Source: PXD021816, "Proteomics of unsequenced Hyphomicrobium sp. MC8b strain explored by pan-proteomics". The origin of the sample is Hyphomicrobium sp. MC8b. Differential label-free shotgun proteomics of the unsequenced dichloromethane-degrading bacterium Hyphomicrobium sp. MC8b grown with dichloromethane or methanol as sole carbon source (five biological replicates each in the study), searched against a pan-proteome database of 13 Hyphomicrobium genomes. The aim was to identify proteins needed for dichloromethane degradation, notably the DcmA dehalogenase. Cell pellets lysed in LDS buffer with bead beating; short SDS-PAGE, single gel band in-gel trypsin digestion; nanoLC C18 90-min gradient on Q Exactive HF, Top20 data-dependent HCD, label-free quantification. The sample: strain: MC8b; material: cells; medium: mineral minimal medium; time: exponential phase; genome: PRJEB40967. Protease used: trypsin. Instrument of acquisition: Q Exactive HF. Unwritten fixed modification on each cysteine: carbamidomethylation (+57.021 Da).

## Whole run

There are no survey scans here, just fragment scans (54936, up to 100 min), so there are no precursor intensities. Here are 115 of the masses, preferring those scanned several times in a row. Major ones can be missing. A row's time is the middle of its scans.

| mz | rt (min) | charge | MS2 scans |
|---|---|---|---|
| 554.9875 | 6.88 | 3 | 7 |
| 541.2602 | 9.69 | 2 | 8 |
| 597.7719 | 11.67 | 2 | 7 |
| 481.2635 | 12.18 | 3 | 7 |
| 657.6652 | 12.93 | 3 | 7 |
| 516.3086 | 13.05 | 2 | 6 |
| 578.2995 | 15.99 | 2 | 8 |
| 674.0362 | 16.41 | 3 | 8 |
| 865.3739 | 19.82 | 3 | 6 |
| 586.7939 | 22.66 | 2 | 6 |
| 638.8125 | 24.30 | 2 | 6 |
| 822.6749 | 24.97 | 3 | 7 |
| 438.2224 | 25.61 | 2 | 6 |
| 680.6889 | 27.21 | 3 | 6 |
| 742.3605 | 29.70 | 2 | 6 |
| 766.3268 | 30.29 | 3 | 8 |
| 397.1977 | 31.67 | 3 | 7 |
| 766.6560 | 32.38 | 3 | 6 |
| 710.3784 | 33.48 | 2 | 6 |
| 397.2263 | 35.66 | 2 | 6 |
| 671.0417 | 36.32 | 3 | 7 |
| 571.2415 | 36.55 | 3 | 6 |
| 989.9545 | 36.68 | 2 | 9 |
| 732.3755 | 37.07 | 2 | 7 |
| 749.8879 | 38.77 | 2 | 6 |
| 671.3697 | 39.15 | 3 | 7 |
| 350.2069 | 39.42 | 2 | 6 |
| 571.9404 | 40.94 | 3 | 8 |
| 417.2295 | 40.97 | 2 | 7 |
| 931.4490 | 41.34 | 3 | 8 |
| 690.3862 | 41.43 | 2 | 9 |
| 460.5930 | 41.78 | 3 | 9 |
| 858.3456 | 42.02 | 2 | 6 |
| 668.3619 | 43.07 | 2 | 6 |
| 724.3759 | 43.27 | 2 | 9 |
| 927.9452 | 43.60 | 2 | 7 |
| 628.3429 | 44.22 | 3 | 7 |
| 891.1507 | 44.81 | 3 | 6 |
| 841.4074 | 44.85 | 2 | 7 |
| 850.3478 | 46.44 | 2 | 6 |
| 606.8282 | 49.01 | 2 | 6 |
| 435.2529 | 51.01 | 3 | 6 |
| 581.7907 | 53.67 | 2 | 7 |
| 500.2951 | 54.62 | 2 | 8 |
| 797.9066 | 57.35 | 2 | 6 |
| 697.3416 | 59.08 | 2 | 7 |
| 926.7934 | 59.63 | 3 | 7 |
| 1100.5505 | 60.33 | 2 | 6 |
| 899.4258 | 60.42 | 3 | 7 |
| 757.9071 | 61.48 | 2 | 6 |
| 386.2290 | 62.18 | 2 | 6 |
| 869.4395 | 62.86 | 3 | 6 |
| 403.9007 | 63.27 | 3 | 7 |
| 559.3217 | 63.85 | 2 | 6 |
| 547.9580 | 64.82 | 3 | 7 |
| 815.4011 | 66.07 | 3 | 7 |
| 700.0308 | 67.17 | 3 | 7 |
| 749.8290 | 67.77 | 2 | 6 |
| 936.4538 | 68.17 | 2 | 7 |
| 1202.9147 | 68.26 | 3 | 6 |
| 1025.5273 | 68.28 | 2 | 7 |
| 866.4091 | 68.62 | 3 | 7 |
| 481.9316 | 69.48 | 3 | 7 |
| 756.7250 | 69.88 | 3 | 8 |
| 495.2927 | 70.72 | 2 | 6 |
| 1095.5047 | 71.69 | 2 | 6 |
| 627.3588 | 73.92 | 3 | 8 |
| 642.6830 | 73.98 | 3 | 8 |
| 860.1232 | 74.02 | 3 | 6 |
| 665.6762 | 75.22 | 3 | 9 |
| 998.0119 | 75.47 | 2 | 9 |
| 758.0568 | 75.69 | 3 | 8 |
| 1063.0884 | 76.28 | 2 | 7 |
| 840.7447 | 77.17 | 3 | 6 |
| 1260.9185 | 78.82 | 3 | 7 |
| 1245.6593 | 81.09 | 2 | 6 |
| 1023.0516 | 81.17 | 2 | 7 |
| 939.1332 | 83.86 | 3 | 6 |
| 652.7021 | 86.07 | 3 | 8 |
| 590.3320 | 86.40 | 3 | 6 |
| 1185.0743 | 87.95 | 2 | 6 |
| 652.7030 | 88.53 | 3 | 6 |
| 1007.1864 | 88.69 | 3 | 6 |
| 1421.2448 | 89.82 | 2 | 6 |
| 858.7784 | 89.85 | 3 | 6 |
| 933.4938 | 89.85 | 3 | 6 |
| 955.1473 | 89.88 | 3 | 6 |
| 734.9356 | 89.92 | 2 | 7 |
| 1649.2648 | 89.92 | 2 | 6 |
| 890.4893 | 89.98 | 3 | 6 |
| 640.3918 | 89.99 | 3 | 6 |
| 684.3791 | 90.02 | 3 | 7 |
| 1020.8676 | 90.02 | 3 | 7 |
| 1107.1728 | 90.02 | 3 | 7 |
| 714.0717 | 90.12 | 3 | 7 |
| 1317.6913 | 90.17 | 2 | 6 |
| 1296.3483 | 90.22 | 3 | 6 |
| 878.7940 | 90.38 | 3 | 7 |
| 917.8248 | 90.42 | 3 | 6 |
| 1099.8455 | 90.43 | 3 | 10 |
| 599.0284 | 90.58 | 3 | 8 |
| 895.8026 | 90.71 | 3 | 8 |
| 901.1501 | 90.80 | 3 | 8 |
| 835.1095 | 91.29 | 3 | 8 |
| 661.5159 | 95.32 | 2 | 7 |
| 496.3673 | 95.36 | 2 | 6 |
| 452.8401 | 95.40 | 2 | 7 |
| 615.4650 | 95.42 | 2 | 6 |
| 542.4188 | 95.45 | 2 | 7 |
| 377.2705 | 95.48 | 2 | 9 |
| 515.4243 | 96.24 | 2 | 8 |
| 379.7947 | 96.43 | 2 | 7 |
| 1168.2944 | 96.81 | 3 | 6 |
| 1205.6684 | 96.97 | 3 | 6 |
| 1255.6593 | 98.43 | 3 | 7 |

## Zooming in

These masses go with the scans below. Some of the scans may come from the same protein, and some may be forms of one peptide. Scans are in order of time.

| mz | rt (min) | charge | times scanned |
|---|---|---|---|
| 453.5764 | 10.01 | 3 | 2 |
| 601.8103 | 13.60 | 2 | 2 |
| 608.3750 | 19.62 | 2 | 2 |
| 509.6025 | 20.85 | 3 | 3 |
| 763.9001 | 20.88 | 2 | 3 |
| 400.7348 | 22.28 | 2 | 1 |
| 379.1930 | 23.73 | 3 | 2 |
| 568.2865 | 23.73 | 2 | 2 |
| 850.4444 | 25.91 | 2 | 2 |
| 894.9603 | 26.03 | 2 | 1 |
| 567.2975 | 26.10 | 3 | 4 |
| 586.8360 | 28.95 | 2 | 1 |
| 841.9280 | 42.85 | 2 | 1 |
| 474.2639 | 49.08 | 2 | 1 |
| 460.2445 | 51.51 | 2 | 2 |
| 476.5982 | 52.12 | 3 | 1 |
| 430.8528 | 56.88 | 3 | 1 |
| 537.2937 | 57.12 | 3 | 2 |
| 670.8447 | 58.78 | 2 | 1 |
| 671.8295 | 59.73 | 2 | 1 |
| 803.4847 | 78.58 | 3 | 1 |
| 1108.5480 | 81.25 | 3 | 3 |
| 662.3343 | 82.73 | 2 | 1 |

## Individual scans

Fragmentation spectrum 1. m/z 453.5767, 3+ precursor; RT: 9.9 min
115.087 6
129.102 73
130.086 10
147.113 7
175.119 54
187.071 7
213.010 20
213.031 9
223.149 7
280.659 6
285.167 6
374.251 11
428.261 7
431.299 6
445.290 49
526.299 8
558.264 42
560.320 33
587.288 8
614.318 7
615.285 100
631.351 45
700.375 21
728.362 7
Fragment matches: b6 (615.285); y1 (175.119); y4 (445.290); y6 (631.351); b5 (558.264); y5 (560.320); a7 (700.375); y3 (374.251); a6 (587.288); b7 (728.362); y4(2+) (223.149); y6-NH3 (614.318); int. AD (187.071); y4-NH3 (428.261); b2 (285.167); y5(2+) (280.659)
Peptide: RQASDGIADAAKR - 99%
Source protein: a variant or close relative of Small ribosomal subunit protein uS2 (rpsB, N0B5J7, Hyphomicrobium denitrificans)

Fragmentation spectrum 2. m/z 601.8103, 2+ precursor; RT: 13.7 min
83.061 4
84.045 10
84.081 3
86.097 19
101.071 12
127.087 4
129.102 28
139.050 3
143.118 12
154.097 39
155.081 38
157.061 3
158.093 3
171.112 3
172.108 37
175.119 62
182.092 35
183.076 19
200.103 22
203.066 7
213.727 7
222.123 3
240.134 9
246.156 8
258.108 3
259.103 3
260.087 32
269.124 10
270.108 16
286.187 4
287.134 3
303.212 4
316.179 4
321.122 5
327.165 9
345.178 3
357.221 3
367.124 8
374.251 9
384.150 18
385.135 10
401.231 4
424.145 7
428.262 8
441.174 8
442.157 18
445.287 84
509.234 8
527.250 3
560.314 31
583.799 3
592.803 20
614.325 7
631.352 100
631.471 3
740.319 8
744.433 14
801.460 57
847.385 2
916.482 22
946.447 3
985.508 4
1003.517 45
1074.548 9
Relative to scan 1, this peptide measures about 156.10 Da lighter. Recurring here: that scan's y1, y3, y4, y5 and y6.
Fragment matches: y6 (631.352); y4 (445.287); y1 (175.119); y8 (801.460); y10 (1003.517); a2 (172.108); b2-H2O (182.092); int. SDG (260.087); y5 (560.314); b2 (200.103); y9 (916.482); precursor-H2O(2+) (592.803); b2-NH3 (183.076); immonium L/I (86.097); b5-NH3 (442.157); b4-H2O (384.150); b3-NH3 (270.108); y7 (744.433); a1 (101.071); int. GI-CO (143.118); immonium Q-NH3 (84.045); b4-NH3 (385.135); b3-H2O (269.124); y11 (1074.548); y3 (374.251); b8-H2O (740.319); y4-NH3 (428.262); b5-H2O (441.174); y6-NH3 (614.325); int. SD (203.066); y2-NH3 (286.187); y8(2+) (401.231); y10-H2O (985.508); y2 (303.212); y6(2+) (316.179); immonium K-NH3 (84.081); int. ADA (258.108); b3 (287.134); y1-NH3 (158.093); y3-NH3 (357.221); int. GI (171.112)
Peptide: QASDGIADAAKR - 99%
Source protein: a variant or close relative of Small ribosomal subunit protein uS2 (rpsB, N0B5J7, Hyphomicrobium denitrificans)

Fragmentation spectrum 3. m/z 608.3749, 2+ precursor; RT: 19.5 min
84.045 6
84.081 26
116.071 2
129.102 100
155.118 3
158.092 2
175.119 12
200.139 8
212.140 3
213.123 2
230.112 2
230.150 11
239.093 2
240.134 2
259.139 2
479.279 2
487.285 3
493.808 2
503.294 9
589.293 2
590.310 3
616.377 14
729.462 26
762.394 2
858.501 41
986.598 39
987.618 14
Fragment matches: y7 (858.501); y8 (986.598); y6 (729.462); immonium K-NH3 (84.081); y5 (616.377); y1 (175.119); b2 (230.150); y4 (503.294); immonium E-H2O (84.045); b2-H2O (212.140); b4 (487.285); y2-NH3 (259.139); b2-NH3 (213.123); y8(2+) (493.808); y1-NH3 (158.092)
Peptide: TKKEILNLTR - 99%
Source protein: Small ribosomal subunit protein uS2 (rpsB, N0B5J7, Hyphomicrobium denitrificans)

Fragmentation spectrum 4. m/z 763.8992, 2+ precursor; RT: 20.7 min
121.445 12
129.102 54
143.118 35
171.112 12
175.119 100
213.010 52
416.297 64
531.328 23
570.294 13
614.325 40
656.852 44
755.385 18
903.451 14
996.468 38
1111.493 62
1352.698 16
Fragment matches: y1 (175.119); y3 (416.297); b11 (1111.493); y11(2+) (614.325); b10 (996.468); a2 (143.118); y4 (531.328); precursor-NH3(2+) (755.385); b13 (1352.698); y8 (903.451); y10-NH3(2+) (570.294); b2 (171.112)
Peptide: GIEAPRGEADDLKR - 90%
Source protein: Small ribosomal subunit protein uS2 (rpsB, N0B5J7, Hyphomicrobium denitrificans)

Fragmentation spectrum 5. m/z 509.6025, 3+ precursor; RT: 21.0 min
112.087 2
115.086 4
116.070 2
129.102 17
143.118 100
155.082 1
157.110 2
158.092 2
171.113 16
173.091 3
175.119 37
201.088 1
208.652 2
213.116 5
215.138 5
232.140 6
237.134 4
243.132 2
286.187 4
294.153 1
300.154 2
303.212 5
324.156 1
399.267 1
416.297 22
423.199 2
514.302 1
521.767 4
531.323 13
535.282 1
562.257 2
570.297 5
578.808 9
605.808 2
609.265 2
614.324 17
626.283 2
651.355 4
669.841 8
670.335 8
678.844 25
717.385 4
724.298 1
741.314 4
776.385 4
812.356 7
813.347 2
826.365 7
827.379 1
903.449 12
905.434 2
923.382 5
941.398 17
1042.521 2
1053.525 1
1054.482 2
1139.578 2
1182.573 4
Same neutral mass as scan 4, at another charge and at about the same time. Recurring here: scan 4's b2, y1, y3, y4, y8 and y11(2+).
Fragment matches: a2 (143.118); y1 (175.119); y12(2+) (678.844); y3 (416.297); y11(2+) (614.324); b2 (171.113); y4 (531.323); y8 (903.449); y10(2+) (578.808); y12-NH3(2+) (670.335); y12-H2O(2+) (669.841); int. IE-CO (215.138); y10-NH3(2+) (570.297); y2 (303.212); y2-NH3 (286.187); y6 (717.385); y9-NH3(2+) (521.767); int. EA-CO (173.091); b3 (300.154); immonium R-NH3 (112.087); y1-NH3 (158.092); y3(2+) (208.652); y1-H2O (157.110); y9-NH3 (1042.521); int. IE (243.132); y10-NH3 (1139.578); y11-NH3(2+) (605.808); int. EA (201.088); y4-NH3 (514.302); y3-NH3 (399.267)
Peptide: GIEAPRGEADDLKR - 99%
Source protein: Small ribosomal subunit protein uS2 (rpsB, N0B5J7, Hyphomicrobium denitrificans)

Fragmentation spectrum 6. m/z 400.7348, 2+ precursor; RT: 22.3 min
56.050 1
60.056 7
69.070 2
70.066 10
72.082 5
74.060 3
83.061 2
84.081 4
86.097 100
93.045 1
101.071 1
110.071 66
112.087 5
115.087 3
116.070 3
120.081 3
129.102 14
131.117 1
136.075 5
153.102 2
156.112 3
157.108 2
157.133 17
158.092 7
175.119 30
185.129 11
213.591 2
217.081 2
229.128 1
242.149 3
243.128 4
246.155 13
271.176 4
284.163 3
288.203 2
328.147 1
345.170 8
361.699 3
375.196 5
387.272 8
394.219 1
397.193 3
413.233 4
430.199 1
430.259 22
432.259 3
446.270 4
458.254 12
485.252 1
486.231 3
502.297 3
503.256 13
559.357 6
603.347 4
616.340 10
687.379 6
Fragment matches: immonium L/I (86.097); y1 (175.119); a2 (157.133); y4 (503.256); y2 (246.155); b2 (185.129); y5 (616.340); y1-NH3 (158.092); y6 (687.379); y3 (375.196); immonium R-NH3 (112.087); y4-H2O(2+) (243.128); y4-NH3 (486.231); int. IQ (242.149); y1-H2O (157.108); y2-NH3 (229.128); immonium Q (101.071); y4-H2O (485.252)
Peptide: IAIQEAR - 75%; LAIQEAR - 20%
Mass alone cannot separate the I and L versions.
Source protein: Small ribosomal subunit protein uS2 (rpsB, N0B5J7, Hyphomicrobium denitrificans)

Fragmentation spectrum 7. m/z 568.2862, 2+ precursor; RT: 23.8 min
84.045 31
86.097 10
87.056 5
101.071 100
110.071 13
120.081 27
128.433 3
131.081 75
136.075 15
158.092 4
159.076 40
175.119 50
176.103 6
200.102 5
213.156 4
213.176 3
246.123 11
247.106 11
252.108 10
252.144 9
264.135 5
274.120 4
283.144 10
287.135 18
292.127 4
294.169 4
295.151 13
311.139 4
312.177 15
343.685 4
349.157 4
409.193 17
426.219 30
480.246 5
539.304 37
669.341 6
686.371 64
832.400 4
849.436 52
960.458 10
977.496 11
Fragment matches: immonium Q (101.071); a2 (131.081); y5 (686.371); y6 (849.436); y1 (175.119); b2 (159.076); y4 (539.304); immonium Q-NH3 (84.045); y3 (426.219); immonium F (120.081); b3 (287.135); y3-NH3 (409.193); immonium Y (136.075); y2 (312.177); immonium H (110.071); y2-NH3 (295.151); y7 (977.496); int. YF-CO (283.144); immonium L/I (86.097); int. NH (252.108); y7-NH3 (960.458); y5-NH3 (669.341); immonium N (87.056); int. AQ (200.102); int. QY-CO (264.135); y2-H2O (294.169); int. YF (311.139); y1-NH3 (158.092); int. QY (292.127)
Peptide: SAQYFINHR - 99%
Source protein: Small ribosomal subunit protein uS2 (rpsB, N0B5J7, Hyphomicrobium denitrificans)

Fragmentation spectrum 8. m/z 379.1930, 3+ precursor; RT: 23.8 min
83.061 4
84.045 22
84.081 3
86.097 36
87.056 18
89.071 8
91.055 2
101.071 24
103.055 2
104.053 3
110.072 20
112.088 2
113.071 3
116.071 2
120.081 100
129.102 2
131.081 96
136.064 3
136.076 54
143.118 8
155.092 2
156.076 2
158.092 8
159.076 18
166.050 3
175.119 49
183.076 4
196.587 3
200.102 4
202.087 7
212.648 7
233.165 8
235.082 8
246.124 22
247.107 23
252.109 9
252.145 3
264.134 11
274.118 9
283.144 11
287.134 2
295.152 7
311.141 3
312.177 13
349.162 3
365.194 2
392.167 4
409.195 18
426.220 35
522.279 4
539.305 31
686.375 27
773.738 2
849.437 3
Same neutral mass as scan 7, in a different charge state and at about the same time. Recurring here: scan 7's b2, b3, y1, y2, y3, y4, y5 and y6.
Fragment matches: immonium F (120.081); a2 (131.081); immonium Y (136.076); y1 (175.119); immonium L/I (86.097); y3 (426.220); y4 (539.305); y5 (686.375); immonium Q (101.071); immonium Q-NH3 (84.045); immonium H (110.072); b2 (159.076); y3-NH3 (409.195); immonium N (87.056); y2 (312.177); int. YF-CO (283.144); int. NH (252.109); y1-NH3 (158.092); y2-NH3 (295.152); int. AQ (200.102); y4-NH3 (522.279); int. YF (311.141); y6 (849.437); b3 (287.134); int. INH (365.194); immonium R-NH3 (112.088)
Peptide: SAQYFINHR - 99%
Source protein: Small ribosomal subunit protein uS2 (rpsB, N0B5J7, Hyphomicrobium denitrificans)

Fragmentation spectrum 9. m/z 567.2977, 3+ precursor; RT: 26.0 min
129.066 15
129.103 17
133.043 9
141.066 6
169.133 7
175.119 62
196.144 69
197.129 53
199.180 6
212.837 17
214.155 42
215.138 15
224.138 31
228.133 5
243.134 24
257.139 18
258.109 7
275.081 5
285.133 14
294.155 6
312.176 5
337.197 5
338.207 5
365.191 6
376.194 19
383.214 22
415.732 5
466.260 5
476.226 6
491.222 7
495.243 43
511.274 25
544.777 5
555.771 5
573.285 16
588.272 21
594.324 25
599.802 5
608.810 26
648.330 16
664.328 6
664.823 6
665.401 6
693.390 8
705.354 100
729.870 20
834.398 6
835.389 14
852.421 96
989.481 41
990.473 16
Fragment matches: y6 (705.354); y7 (852.421); y1 (175.119); y8(2+) (495.243); a2 (214.155); y8 (989.481); b2-H2O (224.138); y11(2+) (608.810); y4 (511.274); b6-H2O (594.324); int. LE (243.134); y3 (383.214); y13(2+) (729.870); int. HF-CO (257.139); y10(2+) (573.285); y5 (648.330); int. LE-CO (215.138); int. AG (129.066); int. HF (285.133); y7-NH3 (835.389); b7-H2O (693.390); int. EAG (258.109); y12-NH3(2+) (664.823); int. AGVH (365.191); int. GVH (294.155); y12-H2O(2+) (664.328); y9(2+) (544.777); y2 (312.176); int. AGV (228.133); b3-NH3 (338.207); b4-H2O (466.260); b8-H2O(2+) (415.732)
Peptide: QLLEAGVHFGHQAHR - 99%
Source protein: Small ribosomal subunit protein uS2 (rpsB, N0B5J7, Hyphomicrobium denitrificans)

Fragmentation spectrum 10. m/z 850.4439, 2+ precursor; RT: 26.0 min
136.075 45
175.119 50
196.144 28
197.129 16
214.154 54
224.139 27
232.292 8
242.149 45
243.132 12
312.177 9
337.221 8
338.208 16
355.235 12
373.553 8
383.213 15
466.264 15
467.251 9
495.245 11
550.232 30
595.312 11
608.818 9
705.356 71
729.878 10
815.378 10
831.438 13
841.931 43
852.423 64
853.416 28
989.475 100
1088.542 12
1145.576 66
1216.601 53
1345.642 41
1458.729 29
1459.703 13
Same neutral mass as scan 9, in a different charge state and at about the same time. The peaks in common include that scan's y2, y3, y6, y7, y8, y8(2+), y11(2+) and y13(2+).
Fragment matches: y8 (989.475); y6 (705.356); y10 (1145.576); y7 (852.423); a2 (214.154); y11 (1216.601); y1 (175.119); b2 (242.149); precursor-NH3(2+) (841.931); y12 (1345.642); y13 (1458.729); b2-H2O (224.139); b3-NH3 (338.208); y3 (383.213); b4-H2O (466.264); b8-NH3 (831.438); int. LE (243.132); b3 (355.235); y9 (1088.542); y8(2+) (495.245); b11(2+) (595.312); y13(2+) (729.878); y11(2+) (608.818); y2 (312.177); b4-NH3 (467.251); b3-H2O (337.221)
Peptide: QLLEAGVHFGHQAHR - 99%
Source protein: Small ribosomal subunit protein uS2 (rpsB, N0B5J7, Hyphomicrobium denitrificans)

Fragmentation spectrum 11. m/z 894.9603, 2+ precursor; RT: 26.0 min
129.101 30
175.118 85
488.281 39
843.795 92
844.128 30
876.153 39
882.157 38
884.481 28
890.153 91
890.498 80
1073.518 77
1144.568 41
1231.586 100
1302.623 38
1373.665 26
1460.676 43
Fragment matches: -
Peptide: no peptide assigned

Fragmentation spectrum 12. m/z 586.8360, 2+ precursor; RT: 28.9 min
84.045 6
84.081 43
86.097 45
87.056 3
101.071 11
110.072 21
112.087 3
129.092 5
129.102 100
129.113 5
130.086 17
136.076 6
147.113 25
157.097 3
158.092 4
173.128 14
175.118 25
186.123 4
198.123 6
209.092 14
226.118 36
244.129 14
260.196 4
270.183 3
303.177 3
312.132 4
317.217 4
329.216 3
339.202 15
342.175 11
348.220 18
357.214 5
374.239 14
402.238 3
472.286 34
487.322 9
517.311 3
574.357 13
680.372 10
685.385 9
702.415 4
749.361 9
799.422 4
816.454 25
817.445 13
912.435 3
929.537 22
Fragment matches: y1-H2O (129.102); immonium L/I (86.097); immonium K-NH3 (84.081); b2-H2O (226.118); y8 (816.454); y1 (147.113); y9 (929.537); y1-NH3 (130.086); b3-H2O (339.202); y4 (374.239); b2 (244.129); y6 (574.357); immonium Q (101.071); y5 (487.322); y7-NH3 (685.385); immonium Q-NH3 (84.045); b3 (357.214); y7 (702.415); y2 (260.196); y3 (317.217); b7 (799.422); a3 (329.216); immonium N (87.056)
Peptide: DKLNQSLGGIK - 99%
Source protein: Small ribosomal subunit protein uS2 (rpsB, N0B5J7, Hyphomicrobium denitrificans)

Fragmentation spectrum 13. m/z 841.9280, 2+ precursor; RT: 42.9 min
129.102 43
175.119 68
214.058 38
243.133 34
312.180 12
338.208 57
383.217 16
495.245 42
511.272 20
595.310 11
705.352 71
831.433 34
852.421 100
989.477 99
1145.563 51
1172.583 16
Relative to scan 9, the neutral mass is about 17.03 Da lighter. The peaks in common include that scan's y1, y2, y3, y4, y6, y7, y8 and y8(2+).
Fragment matches: y7 (852.421); y8 (989.477); y6 (705.352); y1 (175.119); b3 (338.208); y10 (1145.563); y8(2+) (495.245); b8 (831.433); int. LE (243.133); y4 (511.272); y3 (383.217); b11 (1172.583); y2 (312.180); b6 (595.310)
Peptide: [Gln->pyro-Glu]-QLLEAGVHFGHQAHR - 99%
Source protein: Small ribosomal subunit protein uS2 (rpsB, N0B5J7, Hyphomicrobium denitrificans)

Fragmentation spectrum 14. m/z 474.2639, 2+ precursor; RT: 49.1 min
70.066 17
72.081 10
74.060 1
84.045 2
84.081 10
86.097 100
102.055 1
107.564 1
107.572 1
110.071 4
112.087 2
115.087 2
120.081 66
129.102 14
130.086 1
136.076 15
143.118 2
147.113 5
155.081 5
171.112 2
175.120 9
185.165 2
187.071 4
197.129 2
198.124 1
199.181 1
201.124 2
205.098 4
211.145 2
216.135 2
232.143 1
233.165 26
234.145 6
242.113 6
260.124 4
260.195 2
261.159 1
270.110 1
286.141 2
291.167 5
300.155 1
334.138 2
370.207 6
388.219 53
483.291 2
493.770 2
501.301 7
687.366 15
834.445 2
Fragment matches: immonium L/I (86.097); immonium F (120.081); y4 (388.219); a2 (233.165); immonium P (70.066); y7 (687.366); y1-H2O (129.102); immonium K-NH3 (84.081); y5 (501.301); y4-H2O (370.207); y2 (234.145); int. PGS (242.113); y3 (291.167); y1 (147.113); int. PG (155.081); int. FG (205.098); int. GE (187.071); y2-H2O (216.135); int. FGE (334.138); immonium E-H2O (84.045); y5-H2O (483.291); int. LP (211.145); b2 (261.159); y1-NH3 (130.086); immonium E (102.055); int. GEL (300.155)
Peptide: LFGELPGSK - 99%
Source protein: Bifunctional NAD(P)H-hydrate repair enzyme (nnrD, A0A1I7N230, Hyphomicrobium facile)

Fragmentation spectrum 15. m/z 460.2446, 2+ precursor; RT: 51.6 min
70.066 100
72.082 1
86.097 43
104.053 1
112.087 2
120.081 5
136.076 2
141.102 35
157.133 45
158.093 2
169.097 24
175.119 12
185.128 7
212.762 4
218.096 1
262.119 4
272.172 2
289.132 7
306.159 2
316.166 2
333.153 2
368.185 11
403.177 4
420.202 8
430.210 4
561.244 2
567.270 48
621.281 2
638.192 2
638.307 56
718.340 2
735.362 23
Fragment matches: immonium P (70.066); y5 (638.307); y4 (567.270); a2 (157.133); immonium L/I (86.097); int. PA-CO (141.102); int. PA (169.097); y6 (735.362); y1 (175.119); y6(2+) (368.185); y3 (420.202); b2 (185.128); y2-NH3 (289.132); immonium F (120.081); int. FN (262.119); int. PAFN (430.210); y3-NH3 (403.177); int. PAF (316.166); y1-NH3 (158.093); y2 (306.159); immonium R-NH3 (112.087); y5-NH3 (621.281); int. AFN (333.153); y6-NH3 (718.340); immonium M (104.053)
Peptide: ALPAFNMR - 99%
Source protein: Small ribosomal subunit protein uS2 (rpsB, N0B5J7, Hyphomicrobium denitrificans)

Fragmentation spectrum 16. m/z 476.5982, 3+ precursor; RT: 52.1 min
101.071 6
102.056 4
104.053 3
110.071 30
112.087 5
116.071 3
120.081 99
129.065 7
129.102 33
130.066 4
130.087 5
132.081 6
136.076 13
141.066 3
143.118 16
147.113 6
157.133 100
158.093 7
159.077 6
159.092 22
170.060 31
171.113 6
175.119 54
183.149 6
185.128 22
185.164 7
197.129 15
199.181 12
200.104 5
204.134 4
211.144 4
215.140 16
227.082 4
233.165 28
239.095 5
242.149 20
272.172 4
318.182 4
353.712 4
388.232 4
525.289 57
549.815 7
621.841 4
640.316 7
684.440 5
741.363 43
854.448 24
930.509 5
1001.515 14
Fragment matches: a2 (157.133); immonium F (120.081); y4 (525.289); y1 (175.119); y6 (741.363); immonium H (110.071); y7 (854.448); b2 (185.128); int. IAG (242.149); int. GI-CO (143.118); int. IT (215.140); int. IT-H2O (197.129); y8 (1001.515); int. AG (129.065); y5 (640.316); y1-NH3 (158.093); int. AG-CO (101.071); int. GI (171.113); immonium R-NH3 (112.087); int. GIF (318.182); y3 (388.232)
Peptide: AIAGIFITDHNVR via the M+1 peak - 99%
Source protein: beta-N-acetylhexosaminidase (SAMN04488557_0620, A0A1I7MWW1, Hyphomicrobium facile)

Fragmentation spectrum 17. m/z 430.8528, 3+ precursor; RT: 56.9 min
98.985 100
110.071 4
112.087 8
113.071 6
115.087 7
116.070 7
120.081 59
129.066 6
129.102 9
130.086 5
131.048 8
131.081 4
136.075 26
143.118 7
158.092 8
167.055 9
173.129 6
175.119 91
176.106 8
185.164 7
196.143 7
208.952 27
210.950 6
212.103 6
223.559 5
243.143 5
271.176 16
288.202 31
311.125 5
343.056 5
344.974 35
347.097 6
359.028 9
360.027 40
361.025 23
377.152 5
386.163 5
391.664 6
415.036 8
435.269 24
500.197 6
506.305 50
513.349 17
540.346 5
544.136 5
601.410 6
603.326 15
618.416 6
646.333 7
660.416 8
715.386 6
Fragment matches: -
Peptide: unidentified

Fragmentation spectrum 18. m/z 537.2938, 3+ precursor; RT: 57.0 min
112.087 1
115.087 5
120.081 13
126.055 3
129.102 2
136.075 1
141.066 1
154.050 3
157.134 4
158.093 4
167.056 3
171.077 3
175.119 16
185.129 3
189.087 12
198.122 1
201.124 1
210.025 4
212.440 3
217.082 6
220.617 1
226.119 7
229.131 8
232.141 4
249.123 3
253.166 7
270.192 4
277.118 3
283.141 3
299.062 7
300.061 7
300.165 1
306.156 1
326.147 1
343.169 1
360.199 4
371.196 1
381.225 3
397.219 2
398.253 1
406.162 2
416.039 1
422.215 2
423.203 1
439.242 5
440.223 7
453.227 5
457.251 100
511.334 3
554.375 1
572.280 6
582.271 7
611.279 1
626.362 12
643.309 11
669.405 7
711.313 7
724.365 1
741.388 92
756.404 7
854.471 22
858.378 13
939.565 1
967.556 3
Fragment matches: y4 (457.251); b6 (741.388); b7 (854.471); y1 (175.119); b5 (626.362); y6 (643.309); y4(2+) (229.131); int. PQ (226.119); y4-NH3 (440.223); y7 (756.404); b2-NH3 (253.166); y5 (572.280); y4-H2O (439.242); y1-NH3 (158.093); b2 (270.192); y3 (360.199); y2 (232.141); int. LA-CO (157.134); int. PQG (283.141); int. LA (185.129); b8 (967.556); b4 (511.334); b3-NH3 (381.225); b6-NH3 (724.365); b3 (398.253); a8 (939.565); b6(2+) (371.196); y3-NH3 (343.169); int. PQ-CO (198.122); immonium R-NH3 (112.087); y4-NH3(2+) (220.617)
Peptide: LRQLDDILADPQGR - 99%
Source protein: Small ribosomal subunit protein uS2 (rpsB, N0B5J7, Hyphomicrobium denitrificans)
Another precursor seems to contribute: SEFEEFMR, charge 2, m/z 537.73; its peaks: b2 (217.082); y3 (453.227); y4 (582.271); y5 (711.313); y6 (858.378)

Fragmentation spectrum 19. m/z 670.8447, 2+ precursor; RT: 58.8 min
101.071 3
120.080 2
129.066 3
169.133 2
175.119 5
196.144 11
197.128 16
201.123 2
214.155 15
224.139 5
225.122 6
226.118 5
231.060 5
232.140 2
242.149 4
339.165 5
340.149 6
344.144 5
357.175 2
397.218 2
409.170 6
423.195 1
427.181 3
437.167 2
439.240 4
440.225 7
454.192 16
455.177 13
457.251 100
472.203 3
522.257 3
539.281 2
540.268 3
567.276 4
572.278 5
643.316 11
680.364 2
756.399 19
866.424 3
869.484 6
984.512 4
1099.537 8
Compared with scan 18, the neutral mass is about 269.18 Da lighter. Shared peaks include that scan's y1, y2, y4, y5, y6 and y7. Moved by the same mass: scan 18's b4 to 242.149 (b2 here), b5 to 357.175 (b3 here), b6 to 472.203 (b4 here).
Fragment matches: y4 (457.251); y7 (756.399); b4-H2O (454.192); a2 (214.155); b4-NH3 (455.177); y6 (643.316); y10 (1099.537); y4-NH3 (440.225); b2-NH3 (225.122); b3-NH3 (340.149); y8 (869.484); b3-H2O (339.165); y1 (175.119); int. LDD (344.144); int. PQ (226.118); int. DD (231.060); b2-H2O (224.139); y5 (572.278); b5-H2O (567.276); y9 (984.512); b2 (242.149); y4-H2O (439.240); b4 (472.203); a1 (101.071); b8-H2O (866.424); y2 (232.140); b6-H2O (680.364); b3 (357.175)
Peptide: QLDDILADPQGR - 99%
Source protein: Small ribosomal subunit protein uS2 (rpsB, N0B5J7, Hyphomicrobium denitrificans)

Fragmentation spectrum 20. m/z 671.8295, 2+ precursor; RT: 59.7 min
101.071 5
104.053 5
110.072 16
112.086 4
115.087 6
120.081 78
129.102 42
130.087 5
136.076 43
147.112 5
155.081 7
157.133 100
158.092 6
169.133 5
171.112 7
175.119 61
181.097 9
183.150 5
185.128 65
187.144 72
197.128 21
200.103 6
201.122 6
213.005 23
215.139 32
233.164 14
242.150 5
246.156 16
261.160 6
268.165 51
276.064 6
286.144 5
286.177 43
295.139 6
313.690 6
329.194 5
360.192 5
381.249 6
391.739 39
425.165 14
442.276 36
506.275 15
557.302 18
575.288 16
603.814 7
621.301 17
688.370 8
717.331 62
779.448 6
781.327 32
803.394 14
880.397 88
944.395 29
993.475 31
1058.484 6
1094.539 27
Fragment matches: a2 (157.133); y7-CH4SO (880.397); b2 (185.128); y6-CH4SO (717.331); y1 (175.119); b3-H2O (268.165); b3 (286.177); immonium Y (136.076); y4-CH4SO (442.276); y6 (781.327); y8-CH4SO (993.475); y7 (944.395); y5-CH4SO (557.302); y5 (621.301); y2 (246.156); y4 (506.275); b4-H2O (381.249); y1-NH3 (158.092); immonium M (104.053); y3-CH4SO (329.194); immonium R-NH3 (112.086)
Peptide: AITLYCDLM[Oxidation]AR - 99%
Source protein: Small ribosomal subunit protein uS2 (rpsB, N0B5J7, Hyphomicrobium denitrificans)

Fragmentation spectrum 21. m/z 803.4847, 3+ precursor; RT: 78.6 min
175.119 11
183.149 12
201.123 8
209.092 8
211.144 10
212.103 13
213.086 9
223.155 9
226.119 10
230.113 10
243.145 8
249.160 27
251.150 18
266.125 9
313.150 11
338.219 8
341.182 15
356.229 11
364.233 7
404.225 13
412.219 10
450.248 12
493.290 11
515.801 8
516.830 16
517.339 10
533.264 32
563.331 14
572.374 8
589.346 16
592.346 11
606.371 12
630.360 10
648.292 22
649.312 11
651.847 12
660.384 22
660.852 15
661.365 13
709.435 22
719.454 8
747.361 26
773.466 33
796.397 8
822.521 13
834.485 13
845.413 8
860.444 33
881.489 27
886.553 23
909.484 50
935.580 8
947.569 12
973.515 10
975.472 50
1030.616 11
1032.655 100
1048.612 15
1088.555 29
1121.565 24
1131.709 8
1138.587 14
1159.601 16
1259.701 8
Fragment matches: y9 (1032.655); y6 (709.435); int. PLLHQA (660.384); y9(2+) (516.830); b5-NH3 (589.346); b9 (1048.612); b7 (834.485); y7 (822.521); b8 (947.569); int. LHQA (450.248); b5 (606.371); b3 (356.229); b9-H2O (1030.616); b4 (493.290); b2-NH3 (226.119); b11-H2O(2+) (630.360); b6 (719.454); b9-H2O(2+) (515.801); b2 (243.145); y10 (1131.709); y5 (572.374); b3-H2O (338.219); b11-H2O (1259.701); int. IHI (364.233)
Peptide: NKIHILDLTQTVPLLHQALLK - 99%
Source protein: a variant or close relative of Small ribosomal subunit protein uS2 (rpsB, N0B5J7, Hyphomicrobium denitrificans)
Another precursor seems to contribute: YITDRFLPDKAIDLVDEAASR, charge 3, m/z 803.42; its peaks: y1 (175.119); y4 (404.225); y5 (533.264); y6 (648.292); y7 (747.361); b6 (796.397); y8 (860.444); b7 (909.484); y9 (975.472); y10 (1088.555); b9 (1121.565); y11 (1159.601)

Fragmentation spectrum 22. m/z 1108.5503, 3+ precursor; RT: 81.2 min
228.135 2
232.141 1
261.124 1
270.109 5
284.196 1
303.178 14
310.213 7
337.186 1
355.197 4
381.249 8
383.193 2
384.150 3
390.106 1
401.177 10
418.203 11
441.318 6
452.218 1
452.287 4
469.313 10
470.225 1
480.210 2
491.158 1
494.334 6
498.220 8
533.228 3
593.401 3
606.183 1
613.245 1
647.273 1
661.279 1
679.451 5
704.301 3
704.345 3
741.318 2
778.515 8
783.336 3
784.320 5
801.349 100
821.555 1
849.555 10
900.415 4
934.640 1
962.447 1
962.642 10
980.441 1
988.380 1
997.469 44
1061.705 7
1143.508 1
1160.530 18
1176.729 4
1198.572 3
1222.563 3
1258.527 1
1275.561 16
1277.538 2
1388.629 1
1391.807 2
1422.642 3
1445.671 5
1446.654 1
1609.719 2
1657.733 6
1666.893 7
Fragment matches: y8 (801.349); y10 (997.469); y11 (1160.530); y12 (1275.561); y3 (303.178); y4 (418.203); b9 (962.642); b4 (469.313); y8(2+) (401.177); b8 (849.555); int. PDGID (498.220); b7 (778.515); b7-NH3(2+) (381.249); b10 (1061.705); b15 (1666.893); int. PIV (310.213); a4 (441.318); int. PIVAI (494.334); y16 (1657.733); y8-NH3 (784.320); y14 (1445.671); b6 (679.451); int. PDG (270.109); b11 (1176.729); b4-NH3 (452.287); y9 (900.415); y5 (533.228); y7 (704.301); y8-H2O (783.336); int. PGND (384.150); int. PIVAIV (593.401); int. PDGI (383.193); b13 (1391.807); int. LN (228.135); a9 (934.640); y12-NH3 (1258.527); int. IVA (284.196); y10-NH3 (980.441); int. YP (261.124); int. DTNC (491.158); y2 (232.141); a8 (821.555); int. PDGIDY (661.279); y13 (1388.629); int. NCD (390.106); y6 (647.273); y11-NH3 (1143.508)
Peptide: KLNIPIVAIVDTNCDPDGIDYPVPGNDDAGR - 99%
Source protein: Small ribosomal subunit protein uS2 (rpsB, N0B5J7, Hyphomicrobium denitrificans)

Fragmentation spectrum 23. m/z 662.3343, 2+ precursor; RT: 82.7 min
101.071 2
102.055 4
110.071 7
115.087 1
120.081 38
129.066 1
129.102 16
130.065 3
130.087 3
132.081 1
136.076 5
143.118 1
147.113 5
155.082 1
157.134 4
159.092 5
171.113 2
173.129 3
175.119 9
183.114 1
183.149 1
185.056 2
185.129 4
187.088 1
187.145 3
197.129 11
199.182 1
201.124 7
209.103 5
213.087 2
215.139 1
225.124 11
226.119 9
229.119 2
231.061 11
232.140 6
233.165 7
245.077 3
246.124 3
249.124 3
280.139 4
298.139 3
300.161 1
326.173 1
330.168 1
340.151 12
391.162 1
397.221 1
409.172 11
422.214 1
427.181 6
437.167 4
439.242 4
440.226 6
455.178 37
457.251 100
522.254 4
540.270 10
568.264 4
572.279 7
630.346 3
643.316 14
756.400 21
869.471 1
Compared with scan 19, the neutral mass is about 17.02 Da lighter. The peaks in common include scan 19's y1, y2, y4, y5, y6 and y7. Moved by the same mass: scan 19's b2 to 225.124, b3 to 340.151, b4 to 455.178.
Fragment matches: y4 (457.251); b4 (455.178); y7 (756.400); y6 (643.316); b3 (340.151); b2 (225.124); a2 (197.129); int. DD (231.061); a5 (540.270); int. PQ (226.119); y1 (175.119); y5 (572.279); int. LD-CO (201.124); y2 (232.140); a4 (427.181); y4-NH3 (440.226); int. LA-CO (157.134); b4-H2O (437.167); int. LA (185.129); y4-H2O (439.242); b5 (568.264); immonium Q (101.071); int. DP (213.087); int. LD (229.119)
Peptide: [Gln->pyro-Glu]-QLDDILADPQGR - 90%
Source protein: Small ribosomal subunit protein uS2 (rpsB, N0B5J7, Hyphomicrobium denitrificans)

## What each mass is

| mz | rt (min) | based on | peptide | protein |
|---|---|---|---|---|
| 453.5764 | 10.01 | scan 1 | RQASDGIADAAKR | a variant or close relative of rpsB |
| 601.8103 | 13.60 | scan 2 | QASDGIADAAKR | a variant or close relative of rpsB |
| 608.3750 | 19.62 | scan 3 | TKKEILNLTR | rpsB |
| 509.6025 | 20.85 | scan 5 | GIEAPRGEADDLKR | rpsB |
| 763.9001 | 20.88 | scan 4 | GIEAPRGEADDLKR | rpsB |
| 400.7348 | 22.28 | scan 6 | IAIQEAR (I or L uncertain) | rpsB |
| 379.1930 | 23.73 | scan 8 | SAQYFINHR | rpsB |
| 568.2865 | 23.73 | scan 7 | SAQYFINHR | rpsB |
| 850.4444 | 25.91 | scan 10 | QLLEAGVHFGHQAHR | rpsB |
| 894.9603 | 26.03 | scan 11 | unassigned | - |
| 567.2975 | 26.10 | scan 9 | QLLEAGVHFGHQAHR | rpsB |
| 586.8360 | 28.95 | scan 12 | DKLNQSLGGIK | rpsB |
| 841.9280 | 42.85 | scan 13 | [Gln->pyro-Glu]-QLLEAGVHFGHQAHR | rpsB |
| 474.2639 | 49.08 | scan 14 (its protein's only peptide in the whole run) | LFGELPGSK | nnrD (rests on one peptide) |
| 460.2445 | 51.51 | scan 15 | ALPAFNMR | rpsB |
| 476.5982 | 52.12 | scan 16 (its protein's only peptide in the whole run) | AIAGIFITDHNVR via the M+1 peak | beta-N-acetylhexosaminidase (A0A1I7MWW1) (rests on one peptide) |
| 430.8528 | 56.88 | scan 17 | unassigned | - |
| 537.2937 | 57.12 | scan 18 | LRQLDDILADPQGR | rpsB |
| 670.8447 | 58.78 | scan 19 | QLDDILADPQGR | rpsB |
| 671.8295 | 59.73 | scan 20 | AITLYCDLM[Oxidation]AR | rpsB |
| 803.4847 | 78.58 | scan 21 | NKIHILDLTQTVPLLHQALLK | a variant or close relative of rpsB |
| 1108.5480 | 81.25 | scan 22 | KLNIPIVAIVDTNCDPDGIDYPVPGNDDAGR | rpsB |
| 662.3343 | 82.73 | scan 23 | [Gln->pyro-Glu]-QLDDILADPQGR | rpsB |

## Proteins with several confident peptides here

- Scans 1, 2, 3, 4, 5, 6, 7, 8, 9, 10, 12, 13, 15, 18, 19, 20, 21, 22 and 23: 14 peptides of Small ribosomal subunit protein uS2 (rpsB, N0B5J7, Hyphomicrobium denitrificans) or of its close relatives.